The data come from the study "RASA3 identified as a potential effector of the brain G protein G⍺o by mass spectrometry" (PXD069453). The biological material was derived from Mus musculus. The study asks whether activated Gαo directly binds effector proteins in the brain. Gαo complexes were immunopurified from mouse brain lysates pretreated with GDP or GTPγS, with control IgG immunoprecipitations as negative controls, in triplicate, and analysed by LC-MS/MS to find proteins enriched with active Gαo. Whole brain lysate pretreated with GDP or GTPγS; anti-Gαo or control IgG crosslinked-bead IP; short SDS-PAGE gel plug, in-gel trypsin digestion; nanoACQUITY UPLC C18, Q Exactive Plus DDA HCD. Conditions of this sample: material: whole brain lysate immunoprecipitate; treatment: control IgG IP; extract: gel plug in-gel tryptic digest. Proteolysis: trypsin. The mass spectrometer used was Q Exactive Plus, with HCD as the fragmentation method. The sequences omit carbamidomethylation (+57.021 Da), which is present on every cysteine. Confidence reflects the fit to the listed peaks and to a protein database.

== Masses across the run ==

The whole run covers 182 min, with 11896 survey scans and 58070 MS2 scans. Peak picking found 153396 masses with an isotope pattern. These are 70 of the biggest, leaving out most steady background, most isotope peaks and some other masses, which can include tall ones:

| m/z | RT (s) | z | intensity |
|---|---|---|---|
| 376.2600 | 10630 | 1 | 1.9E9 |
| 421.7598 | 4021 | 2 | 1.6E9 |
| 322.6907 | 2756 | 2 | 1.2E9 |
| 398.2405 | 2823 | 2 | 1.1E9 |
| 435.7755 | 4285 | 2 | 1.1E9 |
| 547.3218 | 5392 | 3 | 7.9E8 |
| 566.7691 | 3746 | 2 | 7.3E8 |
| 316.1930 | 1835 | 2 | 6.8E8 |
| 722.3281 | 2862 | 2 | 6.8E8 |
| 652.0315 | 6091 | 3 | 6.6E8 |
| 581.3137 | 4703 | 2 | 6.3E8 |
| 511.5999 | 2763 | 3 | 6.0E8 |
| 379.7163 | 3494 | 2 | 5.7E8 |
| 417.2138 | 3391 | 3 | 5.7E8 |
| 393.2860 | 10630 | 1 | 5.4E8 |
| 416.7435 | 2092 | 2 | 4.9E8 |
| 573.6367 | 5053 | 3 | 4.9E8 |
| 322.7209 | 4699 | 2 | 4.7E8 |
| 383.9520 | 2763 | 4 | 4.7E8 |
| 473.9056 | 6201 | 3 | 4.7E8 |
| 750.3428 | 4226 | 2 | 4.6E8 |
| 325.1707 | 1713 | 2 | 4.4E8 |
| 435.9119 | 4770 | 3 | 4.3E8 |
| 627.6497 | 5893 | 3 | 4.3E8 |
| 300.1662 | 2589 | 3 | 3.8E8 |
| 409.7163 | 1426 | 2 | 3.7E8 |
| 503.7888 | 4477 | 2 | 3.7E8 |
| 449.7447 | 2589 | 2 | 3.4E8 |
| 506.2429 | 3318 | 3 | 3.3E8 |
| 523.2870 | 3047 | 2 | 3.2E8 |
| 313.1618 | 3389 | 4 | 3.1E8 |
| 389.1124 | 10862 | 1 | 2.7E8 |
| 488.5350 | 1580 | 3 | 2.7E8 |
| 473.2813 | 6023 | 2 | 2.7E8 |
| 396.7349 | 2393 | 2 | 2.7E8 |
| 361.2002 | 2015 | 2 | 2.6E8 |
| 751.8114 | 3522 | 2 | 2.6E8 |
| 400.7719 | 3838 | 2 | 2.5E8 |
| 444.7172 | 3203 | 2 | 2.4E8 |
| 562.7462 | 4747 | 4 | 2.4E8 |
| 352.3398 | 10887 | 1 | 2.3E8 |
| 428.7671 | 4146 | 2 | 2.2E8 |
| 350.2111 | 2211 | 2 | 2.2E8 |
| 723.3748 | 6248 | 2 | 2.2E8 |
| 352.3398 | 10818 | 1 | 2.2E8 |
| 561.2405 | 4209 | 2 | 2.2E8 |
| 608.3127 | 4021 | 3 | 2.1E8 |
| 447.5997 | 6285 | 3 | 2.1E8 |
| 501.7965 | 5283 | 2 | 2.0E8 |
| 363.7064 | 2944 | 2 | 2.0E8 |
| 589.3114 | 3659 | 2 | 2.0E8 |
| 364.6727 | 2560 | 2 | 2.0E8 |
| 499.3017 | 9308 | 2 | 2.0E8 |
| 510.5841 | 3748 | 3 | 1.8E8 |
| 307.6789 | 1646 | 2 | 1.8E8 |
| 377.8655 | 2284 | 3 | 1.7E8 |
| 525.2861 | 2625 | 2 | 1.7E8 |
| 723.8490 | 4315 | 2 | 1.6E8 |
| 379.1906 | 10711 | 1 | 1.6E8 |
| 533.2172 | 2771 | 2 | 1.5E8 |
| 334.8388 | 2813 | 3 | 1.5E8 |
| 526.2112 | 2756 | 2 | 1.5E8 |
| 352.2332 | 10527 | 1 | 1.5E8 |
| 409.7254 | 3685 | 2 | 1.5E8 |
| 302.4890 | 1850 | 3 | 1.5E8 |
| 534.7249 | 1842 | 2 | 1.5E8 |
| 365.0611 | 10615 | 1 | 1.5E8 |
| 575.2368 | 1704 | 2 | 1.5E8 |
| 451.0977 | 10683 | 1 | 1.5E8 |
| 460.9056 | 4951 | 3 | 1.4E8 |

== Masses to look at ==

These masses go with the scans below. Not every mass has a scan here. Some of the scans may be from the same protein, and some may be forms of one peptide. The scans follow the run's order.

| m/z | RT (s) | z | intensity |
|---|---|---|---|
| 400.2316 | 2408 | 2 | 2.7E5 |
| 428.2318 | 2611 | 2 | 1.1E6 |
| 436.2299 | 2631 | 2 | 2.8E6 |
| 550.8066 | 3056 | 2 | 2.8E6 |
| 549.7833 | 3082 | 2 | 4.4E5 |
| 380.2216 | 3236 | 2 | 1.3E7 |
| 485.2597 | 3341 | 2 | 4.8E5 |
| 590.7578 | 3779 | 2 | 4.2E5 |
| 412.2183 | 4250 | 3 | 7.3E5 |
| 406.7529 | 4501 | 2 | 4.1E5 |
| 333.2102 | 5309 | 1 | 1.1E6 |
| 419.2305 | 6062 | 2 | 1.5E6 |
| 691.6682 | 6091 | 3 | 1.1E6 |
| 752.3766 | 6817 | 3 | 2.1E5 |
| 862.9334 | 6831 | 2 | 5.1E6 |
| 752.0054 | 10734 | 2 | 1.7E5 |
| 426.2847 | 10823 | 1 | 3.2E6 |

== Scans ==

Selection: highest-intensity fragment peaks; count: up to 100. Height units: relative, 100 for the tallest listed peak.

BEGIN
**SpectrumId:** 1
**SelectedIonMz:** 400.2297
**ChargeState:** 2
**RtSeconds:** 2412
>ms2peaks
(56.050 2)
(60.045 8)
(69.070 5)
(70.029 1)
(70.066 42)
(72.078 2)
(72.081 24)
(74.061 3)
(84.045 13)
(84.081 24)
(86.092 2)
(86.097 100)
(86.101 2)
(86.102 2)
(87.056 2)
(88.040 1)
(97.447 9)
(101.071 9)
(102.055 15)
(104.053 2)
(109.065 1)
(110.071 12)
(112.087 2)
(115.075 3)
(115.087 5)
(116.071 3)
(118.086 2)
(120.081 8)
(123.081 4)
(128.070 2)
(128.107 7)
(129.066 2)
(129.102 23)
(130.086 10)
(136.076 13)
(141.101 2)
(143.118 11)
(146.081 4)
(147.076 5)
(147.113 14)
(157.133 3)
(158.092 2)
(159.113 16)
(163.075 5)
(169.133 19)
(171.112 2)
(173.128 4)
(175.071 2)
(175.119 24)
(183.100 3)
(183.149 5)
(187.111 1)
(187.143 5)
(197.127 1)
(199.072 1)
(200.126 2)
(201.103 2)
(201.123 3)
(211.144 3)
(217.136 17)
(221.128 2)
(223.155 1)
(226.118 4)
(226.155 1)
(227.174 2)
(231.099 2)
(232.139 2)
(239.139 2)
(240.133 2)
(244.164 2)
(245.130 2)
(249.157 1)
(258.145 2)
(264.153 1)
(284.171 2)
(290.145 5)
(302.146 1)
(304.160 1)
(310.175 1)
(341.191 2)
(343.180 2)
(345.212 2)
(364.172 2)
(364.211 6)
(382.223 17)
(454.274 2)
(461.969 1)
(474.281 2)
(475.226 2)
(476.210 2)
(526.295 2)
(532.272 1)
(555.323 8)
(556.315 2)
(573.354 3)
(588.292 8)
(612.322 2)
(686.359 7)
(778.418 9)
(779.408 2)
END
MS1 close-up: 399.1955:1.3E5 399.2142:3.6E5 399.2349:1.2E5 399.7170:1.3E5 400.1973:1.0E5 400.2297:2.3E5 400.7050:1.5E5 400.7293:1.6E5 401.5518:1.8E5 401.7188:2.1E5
Top hit: IMTLGHK
Probability correct: 99%
Other contenders: none close
Protein: Kinesin-like protein KIF3A (Kif3a, P28741)
Fragment assignments:
| m/z | ion |
|---|---|
| 147.113 | y1+ +K |
| 284.171 | y2+ +H |
| 341.191 | y3+ +G |
| 454.274 | y4+ +L |
| 555.323 | y5+ +T |
| 686.359 | y6+ +M |
| 245.130 | b2+ +IM |
| 129.102 | y1-H2O+ |
| 130.086 | y1-NH3+ |
| 217.136 | a2+ |
| 74.061 | imm. T |
| 84.081 | imm. K-NH3 |
| 86.097 | imm. L/I |
| 104.053 | imm. M |
| 110.071 | imm. H |

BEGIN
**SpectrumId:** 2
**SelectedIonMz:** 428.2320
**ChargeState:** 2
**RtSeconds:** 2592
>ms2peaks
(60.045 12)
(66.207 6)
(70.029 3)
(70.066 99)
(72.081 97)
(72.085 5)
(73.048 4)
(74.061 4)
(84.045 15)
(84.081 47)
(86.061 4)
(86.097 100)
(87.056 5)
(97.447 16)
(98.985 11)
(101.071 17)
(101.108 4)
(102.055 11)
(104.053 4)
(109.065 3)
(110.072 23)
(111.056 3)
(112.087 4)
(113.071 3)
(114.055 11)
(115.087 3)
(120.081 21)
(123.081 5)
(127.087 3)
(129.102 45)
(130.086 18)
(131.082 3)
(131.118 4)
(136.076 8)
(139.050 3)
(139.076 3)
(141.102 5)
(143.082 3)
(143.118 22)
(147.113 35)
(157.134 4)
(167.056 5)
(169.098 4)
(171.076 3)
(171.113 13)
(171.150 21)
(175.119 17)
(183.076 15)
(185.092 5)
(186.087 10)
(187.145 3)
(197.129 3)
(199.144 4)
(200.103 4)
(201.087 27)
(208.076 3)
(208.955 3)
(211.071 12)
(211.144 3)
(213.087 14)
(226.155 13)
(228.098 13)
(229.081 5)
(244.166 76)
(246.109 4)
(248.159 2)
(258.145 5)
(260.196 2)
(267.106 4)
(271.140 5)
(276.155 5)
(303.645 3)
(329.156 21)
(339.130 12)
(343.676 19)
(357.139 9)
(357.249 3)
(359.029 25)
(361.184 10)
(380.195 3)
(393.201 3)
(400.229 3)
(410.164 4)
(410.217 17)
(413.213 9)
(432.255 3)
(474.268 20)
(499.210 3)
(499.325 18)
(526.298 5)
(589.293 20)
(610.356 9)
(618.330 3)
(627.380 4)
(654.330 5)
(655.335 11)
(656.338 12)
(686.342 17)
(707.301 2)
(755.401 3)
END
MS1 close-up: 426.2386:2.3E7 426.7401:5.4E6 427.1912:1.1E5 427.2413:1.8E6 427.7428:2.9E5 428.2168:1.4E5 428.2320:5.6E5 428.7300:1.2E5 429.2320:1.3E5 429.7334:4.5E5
Top hit: (+26)-DSQAALPK
Probability correct: 85%
Other contenders: none close
Protein: Drebrin (Dbn1, Q9QXS6)
Fragment assignments:
| m/z | ion |
|---|---|
| 147.113 | y1+ +K |
| 244.166 | y2+ +P |
| 357.249 | y3+ +L |
| 499.325 | y5+ +AA |
| 627.380 | y6+ +Q |
| 229.081 | b2+ +(+26)-DS |
| 357.139 | b3+ +Q |
| 499.210 | b5+ +AA |
| 129.102 | y1-H2O+ |
| 130.086 | y1-NH3+ |
| 226.155 | y2-H2O+ |
| 610.356 | y6-NH3+ |
| 211.071 | b2-H2O+ |
| 339.130 | b3-H2O+ |
| 410.164 | b4-H2O+ |
| 114.055 | a1+ |
| 201.087 | a2+ |
| 271.140 | QAA internal |
| 60.045 | imm. S |
| 70.066 | imm. P |
| 84.045 | imm. Q-NH3 |
| 84.081 | imm. K-NH3 |
| 86.097 | imm. L/I |
| 101.071 | imm. Q |
| 101.108 | imm. K |

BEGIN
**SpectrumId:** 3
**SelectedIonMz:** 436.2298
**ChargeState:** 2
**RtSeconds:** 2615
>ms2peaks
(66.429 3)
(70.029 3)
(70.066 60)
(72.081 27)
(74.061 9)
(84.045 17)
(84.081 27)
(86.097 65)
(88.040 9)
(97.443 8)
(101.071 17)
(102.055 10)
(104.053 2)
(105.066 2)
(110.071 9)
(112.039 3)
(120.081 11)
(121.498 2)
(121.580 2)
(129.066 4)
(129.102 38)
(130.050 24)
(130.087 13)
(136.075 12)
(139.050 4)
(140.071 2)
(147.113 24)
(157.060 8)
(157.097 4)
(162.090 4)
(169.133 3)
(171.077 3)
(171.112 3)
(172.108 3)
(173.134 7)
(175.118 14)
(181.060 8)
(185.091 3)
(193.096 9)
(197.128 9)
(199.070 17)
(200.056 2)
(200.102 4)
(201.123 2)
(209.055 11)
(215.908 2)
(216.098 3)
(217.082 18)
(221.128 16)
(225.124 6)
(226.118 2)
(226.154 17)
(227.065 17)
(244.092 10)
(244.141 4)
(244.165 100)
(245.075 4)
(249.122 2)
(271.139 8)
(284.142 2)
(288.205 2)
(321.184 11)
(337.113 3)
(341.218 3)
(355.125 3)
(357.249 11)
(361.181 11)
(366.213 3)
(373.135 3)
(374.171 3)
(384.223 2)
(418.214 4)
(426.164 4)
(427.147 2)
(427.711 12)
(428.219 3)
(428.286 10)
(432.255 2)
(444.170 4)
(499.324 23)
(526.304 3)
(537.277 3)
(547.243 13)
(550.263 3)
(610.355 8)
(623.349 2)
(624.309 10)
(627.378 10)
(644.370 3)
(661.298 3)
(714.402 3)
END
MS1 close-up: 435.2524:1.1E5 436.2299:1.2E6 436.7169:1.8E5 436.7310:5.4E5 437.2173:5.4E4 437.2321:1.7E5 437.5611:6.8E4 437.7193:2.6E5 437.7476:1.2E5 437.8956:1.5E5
Compared with scan 2, this peptide measures about 16.00 Da heavier. Shared peaks include scan 2's y1+, y2+, y3+, y5+ and y6+. Moved by the same mass: that scan's b2+ to 245.075, b3+ to 373.135.
Top hit: (ac)-DSQAALPK
Probability correct: 85%
Other contenders: none close
Protein: Drebrin (Dbn1, Q9QXS6)
Fragment assignments:
| m/z | ion |
|---|---|
| 147.113 | y1+ +K |
| 244.165 | y2+ +P |
| 357.249 | y3+ +L |
| 428.286 | y4+ +A |
| 499.324 | y5+ +A |
| 627.378 | y6+ +Q |
| 245.075 | b2+ +(ac)-DS |
| 373.135 | b3+ +Q |
| 444.170 | b4+ +A |
| 129.102 | y1-H2O+ |
| 130.087 | y1-NH3+ |
| 226.154 | y2-H2O+ |
| 610.355 | y6-NH3+ |
| 227.065 | b2-H2O+ |
| 355.125 | b3-H2O+ |
| 426.164 | b4-H2O+ |
| 427.147 | b4-NH3+ |
| 130.050 | a1+ |
| 217.082 | a2+ |
| 427.711 | p-NH3++ |
| 172.108 | QA-CO internal |
| 200.102 | QA internal |
| 216.098 | SQ internal |
| 271.139 | QAA internal |
| 384.223 | QAAL internal |
| 70.066 | imm. P |
| 84.045 | imm. Q-NH3 |
| 84.081 | imm. K-NH3 |
| 86.097 | imm. L/I |
| 88.040 | imm. D |
| 101.071 | imm. Q |

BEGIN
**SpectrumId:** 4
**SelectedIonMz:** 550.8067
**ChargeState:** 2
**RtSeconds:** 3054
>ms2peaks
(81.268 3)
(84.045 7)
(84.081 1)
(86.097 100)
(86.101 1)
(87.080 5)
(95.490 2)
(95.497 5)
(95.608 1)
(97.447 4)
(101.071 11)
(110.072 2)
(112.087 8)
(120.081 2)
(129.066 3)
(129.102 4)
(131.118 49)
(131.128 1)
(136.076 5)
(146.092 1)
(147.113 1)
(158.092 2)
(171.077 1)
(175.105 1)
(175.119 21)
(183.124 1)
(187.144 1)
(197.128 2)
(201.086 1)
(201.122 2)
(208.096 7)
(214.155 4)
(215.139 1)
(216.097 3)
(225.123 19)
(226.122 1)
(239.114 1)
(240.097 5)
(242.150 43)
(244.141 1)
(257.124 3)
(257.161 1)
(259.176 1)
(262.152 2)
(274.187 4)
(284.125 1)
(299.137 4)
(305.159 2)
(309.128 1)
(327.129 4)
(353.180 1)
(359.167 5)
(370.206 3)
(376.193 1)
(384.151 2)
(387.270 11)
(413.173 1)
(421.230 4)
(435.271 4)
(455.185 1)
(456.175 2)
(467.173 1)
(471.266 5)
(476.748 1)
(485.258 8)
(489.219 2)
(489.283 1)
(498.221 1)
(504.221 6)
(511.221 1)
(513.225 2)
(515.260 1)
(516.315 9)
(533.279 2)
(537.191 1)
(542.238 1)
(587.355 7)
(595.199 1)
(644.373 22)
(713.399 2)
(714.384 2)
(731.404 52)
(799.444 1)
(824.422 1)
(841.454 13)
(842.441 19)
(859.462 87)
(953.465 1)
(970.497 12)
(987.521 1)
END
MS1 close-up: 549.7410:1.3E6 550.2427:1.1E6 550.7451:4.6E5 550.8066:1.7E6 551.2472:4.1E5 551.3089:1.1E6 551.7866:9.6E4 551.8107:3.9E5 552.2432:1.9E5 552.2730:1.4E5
Top hit: LQQSGAELVR
Probability correct: 99%
Other contenders: none close
Protein: Igh protein (Igh, Q505N9)
Fragment assignments:
| m/z | ion |
|---|---|
| 175.119 | y1+ +R |
| 274.187 | y2+ +V |
| 387.270 | y3+ +L |
| 516.315 | y4+ +E |
| 587.355 | y5+ +A |
| 644.373 | y6+ +G |
| 731.404 | y7+ +S |
| 859.462 | y8+ +Q |
| 987.521 | y9+ +Q |
| 242.150 | b2+ +LQ |
| 370.206 | b3+ +Q |
| 158.092 | y1-NH3+ |
| 257.161 | y2-NH3+ |
| 713.399 | y7-H2O+ |
| 714.384 | y7-NH3+ |
| 841.454 | y8-H2O+ |
| 842.441 | y8-NH3+ |
| 421.230 | y8-H2O++ |
| 970.497 | y9-NH3+ |
| 485.258 | y9-H2O++ |
| 225.123 | b2-NH3+ |
| 353.180 | b3-NH3+ |
| 214.155 | a2+ |
| 129.066 | GA internal |
| 201.086 | AE internal |
| 216.097 | QS internal |
| 257.124 | QQ internal |
| 84.045 | imm. E-H2O |
| 86.097 | imm. L/I |
| 101.071 | imm. Q |
| 112.087 | imm. R-NH3 |

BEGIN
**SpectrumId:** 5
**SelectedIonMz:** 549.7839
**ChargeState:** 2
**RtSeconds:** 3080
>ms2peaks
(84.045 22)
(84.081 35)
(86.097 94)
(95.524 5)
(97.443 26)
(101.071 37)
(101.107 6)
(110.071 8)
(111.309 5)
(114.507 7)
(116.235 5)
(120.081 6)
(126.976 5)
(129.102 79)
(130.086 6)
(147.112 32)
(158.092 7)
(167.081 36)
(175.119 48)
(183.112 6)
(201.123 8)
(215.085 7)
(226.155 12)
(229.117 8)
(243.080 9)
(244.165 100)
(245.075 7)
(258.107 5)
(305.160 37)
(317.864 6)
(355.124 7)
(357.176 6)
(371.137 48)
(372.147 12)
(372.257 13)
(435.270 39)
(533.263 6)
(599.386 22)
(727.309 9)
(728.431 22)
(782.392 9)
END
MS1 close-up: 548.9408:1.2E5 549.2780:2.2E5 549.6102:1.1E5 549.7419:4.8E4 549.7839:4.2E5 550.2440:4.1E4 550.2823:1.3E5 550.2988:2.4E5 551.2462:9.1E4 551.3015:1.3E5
Top hit: (pyro)-QMQENLKPK
Probability correct: 99%
Other contenders: none close
Protein: Protein-tyrosine kinase 2-beta (Ptk2b, Q9QVP9)
Fragment assignments:
| m/z | ion |
|---|---|
| 147.112 | y1+ +K |
| 244.165 | y2+ +P |
| 372.257 | y3+ +K |
| 599.386 | y5+ +NL |
| 728.431 | y6+ +E |
| 243.080 | b2+ +(pyro)-QM |
| 371.137 | b3+ +Q |
| 727.309 | b6+ +ENL |
| 129.102 | y1-H2O+ |
| 130.086 | y1-NH3+ |
| 226.155 | y2-H2O+ |
| 84.045 | a1+ |
| 215.085 | a2+ |
| 258.107 | QE internal |
| 357.176 | ENL internal |
| 84.081 | imm. K-NH3 |
| 86.097 | imm. L/I |
| 101.071 | imm. Q |
| 101.107 | imm. K |

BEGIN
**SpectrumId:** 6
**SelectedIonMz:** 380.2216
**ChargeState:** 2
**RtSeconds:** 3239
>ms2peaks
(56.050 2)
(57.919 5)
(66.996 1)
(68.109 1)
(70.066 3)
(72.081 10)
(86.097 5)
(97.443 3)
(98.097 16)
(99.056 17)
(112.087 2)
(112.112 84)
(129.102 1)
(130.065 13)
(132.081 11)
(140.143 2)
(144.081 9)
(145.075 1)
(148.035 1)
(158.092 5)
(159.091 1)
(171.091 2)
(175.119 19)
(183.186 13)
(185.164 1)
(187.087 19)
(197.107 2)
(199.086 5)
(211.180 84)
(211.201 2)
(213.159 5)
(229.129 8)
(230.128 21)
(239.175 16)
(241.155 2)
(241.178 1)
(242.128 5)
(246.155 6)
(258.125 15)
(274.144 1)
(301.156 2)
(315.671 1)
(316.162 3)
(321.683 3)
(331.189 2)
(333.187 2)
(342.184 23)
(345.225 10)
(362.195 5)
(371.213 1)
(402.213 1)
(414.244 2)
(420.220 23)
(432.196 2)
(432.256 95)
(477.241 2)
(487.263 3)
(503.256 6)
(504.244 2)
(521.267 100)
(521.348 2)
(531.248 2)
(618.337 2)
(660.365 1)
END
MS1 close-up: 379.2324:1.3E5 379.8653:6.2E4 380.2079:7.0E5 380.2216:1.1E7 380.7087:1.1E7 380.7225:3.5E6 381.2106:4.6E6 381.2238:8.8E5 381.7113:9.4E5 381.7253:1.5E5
Top hit: VLDSVAR
Probability correct: 99%
Other contenders: none close
Protein: CDGSH iron-sulfur domain-containing protein 2 (Cisd2, Q9CQB5)
Fragment assignments:
| m/z | ion |
|---|---|
| 175.119 | y1+ +R |
| 246.155 | y2+ +A |
| 345.225 | y3+ +V |
| 432.256 | y4+ +S |
| 274.144 | y5++ +D |
| 660.365 | y6+ +L |
| 213.159 | b2+ +VL |
| 158.092 | y1-NH3+ |
| 229.129 | y2-NH3+ |
| 414.244 | y4-H2O+ |
| 321.683 | y6-H2O++ |
| 185.164 | a2+ |
| 371.213 | p-H2O++ |
| 72.081 | imm. V |
| 86.097 | imm. L/I |
| 112.087 | imm. R-NH3 |

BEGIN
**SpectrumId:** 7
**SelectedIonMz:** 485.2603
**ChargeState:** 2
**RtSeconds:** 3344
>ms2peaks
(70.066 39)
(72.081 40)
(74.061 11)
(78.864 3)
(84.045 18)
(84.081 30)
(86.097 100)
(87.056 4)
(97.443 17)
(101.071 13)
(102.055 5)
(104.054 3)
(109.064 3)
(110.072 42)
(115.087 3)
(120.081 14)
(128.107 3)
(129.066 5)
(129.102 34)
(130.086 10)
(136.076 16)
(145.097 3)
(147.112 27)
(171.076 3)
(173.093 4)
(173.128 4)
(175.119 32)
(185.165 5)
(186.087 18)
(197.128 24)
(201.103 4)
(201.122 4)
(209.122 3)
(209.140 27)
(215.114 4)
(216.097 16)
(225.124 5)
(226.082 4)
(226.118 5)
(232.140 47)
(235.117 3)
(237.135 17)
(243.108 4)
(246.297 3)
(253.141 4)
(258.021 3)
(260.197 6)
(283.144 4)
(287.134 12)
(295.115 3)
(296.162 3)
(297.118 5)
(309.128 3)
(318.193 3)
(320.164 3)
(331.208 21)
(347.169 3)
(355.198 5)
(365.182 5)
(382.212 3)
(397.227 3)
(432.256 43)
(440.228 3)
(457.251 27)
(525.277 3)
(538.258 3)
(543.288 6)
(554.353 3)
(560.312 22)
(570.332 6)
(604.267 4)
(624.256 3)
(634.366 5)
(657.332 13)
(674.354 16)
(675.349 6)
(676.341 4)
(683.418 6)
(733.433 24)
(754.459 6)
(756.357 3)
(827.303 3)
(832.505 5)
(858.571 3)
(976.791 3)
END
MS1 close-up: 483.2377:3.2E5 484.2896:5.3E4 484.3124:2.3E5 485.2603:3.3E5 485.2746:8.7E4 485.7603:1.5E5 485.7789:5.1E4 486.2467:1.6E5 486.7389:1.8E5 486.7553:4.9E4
Top hit: (pyro)-QLANQTVGR
Probability correct: 99%
Other contenders: none close
Protein: Rho GTPase-activating protein 44 (Arhgap44, Q5SSM3) (or a close relative)
Fragment assignments:
| m/z | ion |
|---|---|
| 175.119 | y1+ +R |
| 232.140 | y2+ +G |
| 331.208 | y3+ +V |
| 432.256 | y4+ +T |
| 560.312 | y5+ +Q |
| 674.354 | y6+ +N |
| 225.124 | b2+ +(pyro)-QL |
| 296.162 | b3+ +A |
| 538.258 | b5+ +NQ |
| 215.114 | y2-NH3+ |
| 543.288 | y5-NH3+ |
| 657.332 | y6-NH3+ |
| 84.045 | a1+ |
| 197.128 | a2+ |
| 173.128 | TV-CO internal |
| 186.087 | AN internal |
| 201.122 | TV internal |
| 243.108 | NQ internal |
| 72.081 | imm. V |
| 74.061 | imm. T |
| 86.097 | imm. L/I |
| 87.056 | imm. N |
| 101.071 | imm. Q |

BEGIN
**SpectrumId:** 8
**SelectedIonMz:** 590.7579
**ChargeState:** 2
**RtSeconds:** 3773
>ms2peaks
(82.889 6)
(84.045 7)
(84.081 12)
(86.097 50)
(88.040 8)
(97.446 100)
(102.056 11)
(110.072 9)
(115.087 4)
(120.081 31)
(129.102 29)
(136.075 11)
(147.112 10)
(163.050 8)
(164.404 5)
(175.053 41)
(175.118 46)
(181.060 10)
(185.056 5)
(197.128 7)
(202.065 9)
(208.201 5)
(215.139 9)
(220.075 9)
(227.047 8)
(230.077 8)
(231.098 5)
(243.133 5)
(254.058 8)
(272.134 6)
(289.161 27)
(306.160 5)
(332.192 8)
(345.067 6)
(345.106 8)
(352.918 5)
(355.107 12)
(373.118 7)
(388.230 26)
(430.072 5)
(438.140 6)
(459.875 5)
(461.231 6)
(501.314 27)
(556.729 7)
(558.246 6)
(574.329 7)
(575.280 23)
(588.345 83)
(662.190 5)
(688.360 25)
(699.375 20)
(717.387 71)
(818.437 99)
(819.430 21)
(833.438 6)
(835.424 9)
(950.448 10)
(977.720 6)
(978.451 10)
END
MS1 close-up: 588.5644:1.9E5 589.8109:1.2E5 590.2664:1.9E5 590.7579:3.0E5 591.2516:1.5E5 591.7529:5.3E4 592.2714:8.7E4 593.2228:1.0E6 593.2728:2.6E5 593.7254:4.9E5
Top hit: none found

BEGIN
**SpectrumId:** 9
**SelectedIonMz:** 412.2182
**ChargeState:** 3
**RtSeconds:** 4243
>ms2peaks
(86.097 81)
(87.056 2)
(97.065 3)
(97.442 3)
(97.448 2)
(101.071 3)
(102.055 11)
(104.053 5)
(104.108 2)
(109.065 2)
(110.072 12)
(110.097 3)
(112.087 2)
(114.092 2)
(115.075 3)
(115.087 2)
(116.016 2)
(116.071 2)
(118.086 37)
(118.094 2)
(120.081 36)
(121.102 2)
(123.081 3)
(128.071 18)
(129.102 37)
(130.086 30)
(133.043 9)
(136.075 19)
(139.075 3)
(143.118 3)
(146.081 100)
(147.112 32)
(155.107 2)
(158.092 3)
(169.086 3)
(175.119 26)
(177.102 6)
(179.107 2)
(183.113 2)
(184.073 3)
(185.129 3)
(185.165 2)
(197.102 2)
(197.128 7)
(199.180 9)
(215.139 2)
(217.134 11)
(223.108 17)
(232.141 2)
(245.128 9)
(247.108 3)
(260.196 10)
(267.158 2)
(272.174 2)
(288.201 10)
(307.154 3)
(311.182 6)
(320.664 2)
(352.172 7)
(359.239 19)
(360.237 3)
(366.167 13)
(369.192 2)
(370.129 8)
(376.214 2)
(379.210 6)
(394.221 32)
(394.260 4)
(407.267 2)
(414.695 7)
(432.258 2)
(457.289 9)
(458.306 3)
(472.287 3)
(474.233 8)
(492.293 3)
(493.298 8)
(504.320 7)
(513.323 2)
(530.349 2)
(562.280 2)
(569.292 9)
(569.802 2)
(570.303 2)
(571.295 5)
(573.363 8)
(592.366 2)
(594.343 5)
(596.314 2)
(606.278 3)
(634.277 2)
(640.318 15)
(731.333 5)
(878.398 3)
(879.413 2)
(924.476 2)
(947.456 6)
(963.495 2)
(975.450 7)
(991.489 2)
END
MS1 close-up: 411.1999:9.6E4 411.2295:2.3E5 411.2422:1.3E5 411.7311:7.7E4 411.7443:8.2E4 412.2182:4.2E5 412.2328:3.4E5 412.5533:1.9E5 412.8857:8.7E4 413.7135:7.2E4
Top hit: PGRPYCPFIK
Probability correct: 99%
Other contenders: none close
Protein: Drebrin (Dbn1, Q9QXS6)
Fragment assignments:
| m/z | ion |
|---|---|
| 147.112 | y1+ +K |
| 260.196 | y2+ +I |
| 407.267 | y3+ +F |
| 504.320 | y4+ +P |
| 924.476 | y7+ +PYC |
| 569.292 | y9++ +GR |
| 311.182 | b3+ +PGR |
| 571.295 | b5+ +PY |
| 731.333 | b6+ +C |
| 366.167 | b6++ |
| 414.695 | b7++ +P |
| 975.450 | b8+ +F |
| 129.102 | y1-H2O+ |
| 130.086 | y1-NH3+ |
| 947.456 | a8+ |
| 86.097 | imm. L/I |
| 112.087 | imm. R-NH3 |
| 120.081 | imm. F |
| 133.043 | imm. C(cam) |
| 136.075 | imm. Y |

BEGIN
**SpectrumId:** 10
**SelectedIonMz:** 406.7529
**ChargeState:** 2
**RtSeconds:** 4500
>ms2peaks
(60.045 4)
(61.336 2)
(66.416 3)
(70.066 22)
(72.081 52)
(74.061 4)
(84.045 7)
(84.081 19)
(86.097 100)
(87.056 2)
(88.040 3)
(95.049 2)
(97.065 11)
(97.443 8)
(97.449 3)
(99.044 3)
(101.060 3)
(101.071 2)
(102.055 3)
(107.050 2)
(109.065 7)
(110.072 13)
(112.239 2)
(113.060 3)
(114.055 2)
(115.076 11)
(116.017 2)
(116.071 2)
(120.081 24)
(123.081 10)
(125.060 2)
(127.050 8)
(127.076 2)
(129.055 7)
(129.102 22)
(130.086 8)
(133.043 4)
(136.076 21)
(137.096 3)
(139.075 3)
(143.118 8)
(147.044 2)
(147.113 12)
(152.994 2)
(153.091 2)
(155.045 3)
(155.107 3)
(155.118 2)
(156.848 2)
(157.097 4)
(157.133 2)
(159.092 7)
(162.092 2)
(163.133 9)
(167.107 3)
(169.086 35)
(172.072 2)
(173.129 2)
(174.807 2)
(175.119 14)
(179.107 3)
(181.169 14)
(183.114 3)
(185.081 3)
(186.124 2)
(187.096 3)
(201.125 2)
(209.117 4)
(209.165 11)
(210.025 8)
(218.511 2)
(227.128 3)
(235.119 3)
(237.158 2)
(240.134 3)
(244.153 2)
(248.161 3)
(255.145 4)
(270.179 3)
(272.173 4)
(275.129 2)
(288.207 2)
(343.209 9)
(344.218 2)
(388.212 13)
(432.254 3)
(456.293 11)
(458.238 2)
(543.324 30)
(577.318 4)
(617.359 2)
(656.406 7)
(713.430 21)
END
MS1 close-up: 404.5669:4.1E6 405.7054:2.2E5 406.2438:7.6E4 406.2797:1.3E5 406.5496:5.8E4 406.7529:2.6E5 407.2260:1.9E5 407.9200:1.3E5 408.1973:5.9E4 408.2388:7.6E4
Top hit: VGLSLAPR
Probability correct: 99%
Other contenders: none close
Protein: F-box only protein 42 (Fbxo42, Q6PDJ6)
Fragment assignments:
| m/z | ion |
|---|---|
| 175.119 | y1+ +R |
| 272.173 | y2+ +P |
| 343.209 | y3+ +A |
| 456.293 | y4+ +L |
| 543.324 | y5+ +S |
| 656.406 | y6+ +L |
| 713.430 | y7+ +G |
| 157.097 | b2+ +VG |
| 270.179 | b3+ +L |
| 255.145 | y2-NH3+ |
| 129.102 | a2+ |
| 173.129 | LS-CO internal |
| 183.114 | LS-H2O internal |
| 201.125 | LS internal |
| 60.045 | imm. S |
| 70.066 | imm. P |
| 72.081 | imm. V |
| 86.097 | imm. L/I |

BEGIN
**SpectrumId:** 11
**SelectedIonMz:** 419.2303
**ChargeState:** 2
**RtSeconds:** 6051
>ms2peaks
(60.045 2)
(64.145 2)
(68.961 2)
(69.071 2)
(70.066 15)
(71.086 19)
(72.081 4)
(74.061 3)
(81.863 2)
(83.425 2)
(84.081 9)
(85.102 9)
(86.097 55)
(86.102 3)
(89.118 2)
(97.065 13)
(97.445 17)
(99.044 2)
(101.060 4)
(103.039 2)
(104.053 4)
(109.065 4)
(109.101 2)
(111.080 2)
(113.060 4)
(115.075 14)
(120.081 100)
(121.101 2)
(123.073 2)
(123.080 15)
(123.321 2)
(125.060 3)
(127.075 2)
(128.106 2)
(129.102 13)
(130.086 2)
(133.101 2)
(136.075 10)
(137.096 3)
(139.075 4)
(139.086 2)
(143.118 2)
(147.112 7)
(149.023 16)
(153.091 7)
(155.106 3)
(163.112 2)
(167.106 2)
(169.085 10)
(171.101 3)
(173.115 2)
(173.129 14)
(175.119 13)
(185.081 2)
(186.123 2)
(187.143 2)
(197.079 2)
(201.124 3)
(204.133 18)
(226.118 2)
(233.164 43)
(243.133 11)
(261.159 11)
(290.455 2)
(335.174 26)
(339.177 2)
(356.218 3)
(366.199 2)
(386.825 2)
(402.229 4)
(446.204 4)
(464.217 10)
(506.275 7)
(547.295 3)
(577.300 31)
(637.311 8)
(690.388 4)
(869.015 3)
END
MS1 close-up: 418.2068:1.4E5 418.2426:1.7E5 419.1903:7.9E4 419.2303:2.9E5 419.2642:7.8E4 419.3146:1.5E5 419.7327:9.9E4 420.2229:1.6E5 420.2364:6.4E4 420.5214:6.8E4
Top hit: FLLEMGK
Probability correct: 99%
Other contenders: none close
Protein: Synaptic vesicle glycoprotein 2B (Sv2b, Q8BG39)
Fragment assignments:
| m/z | ion |
|---|---|
| 147.112 | y1+ +K |
| 204.133 | y2+ +G |
| 335.174 | y3+ +M |
| 464.217 | y4+ +E |
| 577.300 | y5+ +L |
| 690.388 | y6+ +L |
| 261.159 | b2+ +FL |
| 129.102 | y1-H2O+ |
| 130.086 | y1-NH3+ |
| 186.123 | y2-H2O+ |
| 446.204 | y4-H2O+ |
| 233.164 | a2+ |
| 243.133 | LE internal |
| 356.218 | LLE internal |
| 84.081 | imm. K-NH3 |
| 86.097 | imm. L/I |
| 104.053 | imm. M |
| 120.081 | imm. F |

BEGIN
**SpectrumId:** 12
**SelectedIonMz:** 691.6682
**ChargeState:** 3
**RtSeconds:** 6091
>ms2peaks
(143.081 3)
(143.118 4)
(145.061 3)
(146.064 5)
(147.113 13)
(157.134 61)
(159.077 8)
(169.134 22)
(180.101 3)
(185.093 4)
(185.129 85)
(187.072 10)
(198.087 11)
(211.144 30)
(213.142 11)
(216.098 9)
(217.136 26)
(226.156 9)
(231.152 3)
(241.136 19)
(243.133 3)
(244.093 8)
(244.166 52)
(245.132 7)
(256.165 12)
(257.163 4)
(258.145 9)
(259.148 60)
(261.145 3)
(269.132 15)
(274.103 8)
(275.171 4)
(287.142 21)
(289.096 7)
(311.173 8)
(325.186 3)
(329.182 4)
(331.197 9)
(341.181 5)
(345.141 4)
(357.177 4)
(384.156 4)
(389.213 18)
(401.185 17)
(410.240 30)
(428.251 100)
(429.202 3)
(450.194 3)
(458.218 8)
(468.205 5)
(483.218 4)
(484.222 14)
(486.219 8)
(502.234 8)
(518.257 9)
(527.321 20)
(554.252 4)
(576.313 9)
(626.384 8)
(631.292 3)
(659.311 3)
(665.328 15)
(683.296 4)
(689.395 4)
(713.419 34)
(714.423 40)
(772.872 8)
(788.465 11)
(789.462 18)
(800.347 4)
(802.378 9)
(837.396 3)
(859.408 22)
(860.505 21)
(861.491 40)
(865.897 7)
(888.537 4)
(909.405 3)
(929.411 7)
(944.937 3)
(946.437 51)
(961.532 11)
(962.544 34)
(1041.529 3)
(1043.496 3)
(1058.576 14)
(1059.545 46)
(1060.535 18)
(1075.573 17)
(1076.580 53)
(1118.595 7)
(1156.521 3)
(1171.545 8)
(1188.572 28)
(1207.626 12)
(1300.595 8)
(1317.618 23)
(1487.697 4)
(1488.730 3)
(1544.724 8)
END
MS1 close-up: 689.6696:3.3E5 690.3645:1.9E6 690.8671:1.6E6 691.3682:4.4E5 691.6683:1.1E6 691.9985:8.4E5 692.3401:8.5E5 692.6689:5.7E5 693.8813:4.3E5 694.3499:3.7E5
Top hit: LAASGEGGLQ(deam)ELSGHFENQK
Probability correct: 98%
Other contenders: none close
Protein: Drebrin (Dbn1, Q9QXS6)
Fragment assignments:
| m/z | ion |
|---|---|
| 147.113 | y1+ +K |
| 275.171 | y2+ +Q |
| 389.213 | y3+ +N |
| 518.257 | y4+ +E |
| 665.328 | y5+ +F |
| 802.378 | y6+ +H |
| 859.408 | y7+ +G |
| 946.437 | y8+ +S |
| 1188.572 | y10+ +EL |
| 1317.618 | y11+ +Q(deam) |
| 659.311 | y11++ |
| 1487.697 | y13+ +GL |
| 1544.724 | y14+ +G |
| 772.872 | y14++ |
| 837.396 | y15++ +E |
| 865.897 | y16++ +G |
| 909.405 | y17++ +S |
| 944.937 | y18++ +A |
| 185.129 | b2+ +LA |
| 256.165 | b3+ +A |
| 257.163 | y2-H2O+ |
| 258.145 | y2-NH3+ |
| 929.411 | y8-NH3+ |
| 1041.529 | y9-H2O+ |
| 1171.545 | y10-NH3+ |
| 1300.595 | y11-NH3+ |
| 325.186 | b4-H2O+ |
| 157.134 | a2+ |
| 198.087 | ASG-H2O internal |
| 216.098 | ASG internal |
| 244.093 | GEG internal |
| 274.103 | SGE internal |
| 345.141 | ASGE internal |
| 357.177 | EGGL internal |

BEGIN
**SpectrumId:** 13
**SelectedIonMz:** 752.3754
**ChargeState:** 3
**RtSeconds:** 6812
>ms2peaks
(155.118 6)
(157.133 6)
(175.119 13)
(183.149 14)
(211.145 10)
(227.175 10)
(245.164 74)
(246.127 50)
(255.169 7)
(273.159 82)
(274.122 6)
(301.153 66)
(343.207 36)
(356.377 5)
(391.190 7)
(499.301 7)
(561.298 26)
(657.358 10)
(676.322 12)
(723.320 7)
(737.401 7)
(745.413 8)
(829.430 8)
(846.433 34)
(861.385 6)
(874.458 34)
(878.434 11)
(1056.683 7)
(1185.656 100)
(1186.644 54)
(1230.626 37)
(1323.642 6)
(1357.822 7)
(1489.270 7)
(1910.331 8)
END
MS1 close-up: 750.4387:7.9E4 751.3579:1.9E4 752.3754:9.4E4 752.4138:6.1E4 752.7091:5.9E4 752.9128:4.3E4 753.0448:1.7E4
Top hit: no reliable match

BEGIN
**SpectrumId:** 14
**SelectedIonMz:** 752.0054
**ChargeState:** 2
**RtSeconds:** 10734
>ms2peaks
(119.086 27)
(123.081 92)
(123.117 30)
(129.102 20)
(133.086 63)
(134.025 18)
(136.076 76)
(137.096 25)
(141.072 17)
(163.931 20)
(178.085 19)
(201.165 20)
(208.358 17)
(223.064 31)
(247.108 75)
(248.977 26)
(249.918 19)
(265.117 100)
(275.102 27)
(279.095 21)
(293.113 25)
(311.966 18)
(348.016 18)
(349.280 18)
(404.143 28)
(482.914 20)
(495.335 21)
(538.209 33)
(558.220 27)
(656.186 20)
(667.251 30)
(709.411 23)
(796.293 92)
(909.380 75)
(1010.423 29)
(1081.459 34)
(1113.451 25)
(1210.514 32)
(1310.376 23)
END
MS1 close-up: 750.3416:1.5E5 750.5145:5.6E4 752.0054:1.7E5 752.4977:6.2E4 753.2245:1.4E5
Top hit: unassigned
Part of the spectrum fits: EYEATLEECCAK/2 at m/z 751.81, with b2+ 293.113, y4+ 538.209, y5+ 667.251, y6+ 796.293, y7+ 909.380, y8+ 1010.423, y9+ 1081.459, y10+ 1210.514

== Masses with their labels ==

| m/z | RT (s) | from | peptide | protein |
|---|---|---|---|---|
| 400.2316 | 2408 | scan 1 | IMTLGHK | Kif3a |
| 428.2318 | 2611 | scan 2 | (+26)-DSQAALPK | Dbn1 |
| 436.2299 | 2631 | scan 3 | (ac)-DSQAALPK | Dbn1 |
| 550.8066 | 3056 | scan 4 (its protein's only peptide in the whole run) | LQQSGAELVR | Igh (rests on one peptide) |
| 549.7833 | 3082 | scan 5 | (pyro)-QMQENLKPK | Ptk2b |
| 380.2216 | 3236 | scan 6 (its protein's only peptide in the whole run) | VLDSVAR | Cisd2 (rests on one peptide) |
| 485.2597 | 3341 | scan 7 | (pyro)-QLANQTVGR | Arhgap44 (or a close relative) |
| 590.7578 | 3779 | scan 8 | unknown | - |
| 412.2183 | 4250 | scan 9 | PGRPYCPFIK | Dbn1 |
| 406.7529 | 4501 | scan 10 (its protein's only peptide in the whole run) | VGLSLAPR | Fbxo42 (rests on one peptide) |
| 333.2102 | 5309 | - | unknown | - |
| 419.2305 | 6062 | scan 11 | FLLEMGK | Sv2b |
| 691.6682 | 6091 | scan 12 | LAASGEGGLQ(deam)ELSGHFENQK | Dbn1 |
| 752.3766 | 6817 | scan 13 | unknown | - |
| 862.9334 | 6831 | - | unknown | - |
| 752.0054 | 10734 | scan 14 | unknown | - |
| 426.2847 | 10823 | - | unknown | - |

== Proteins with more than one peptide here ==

- Scans 2, 3, 9 and 12: 3 peptides of Drebrin (Dbn1, Q9QXS6). These scans cover residues 43-62, 72-79 and 320-329 of its 706 residues.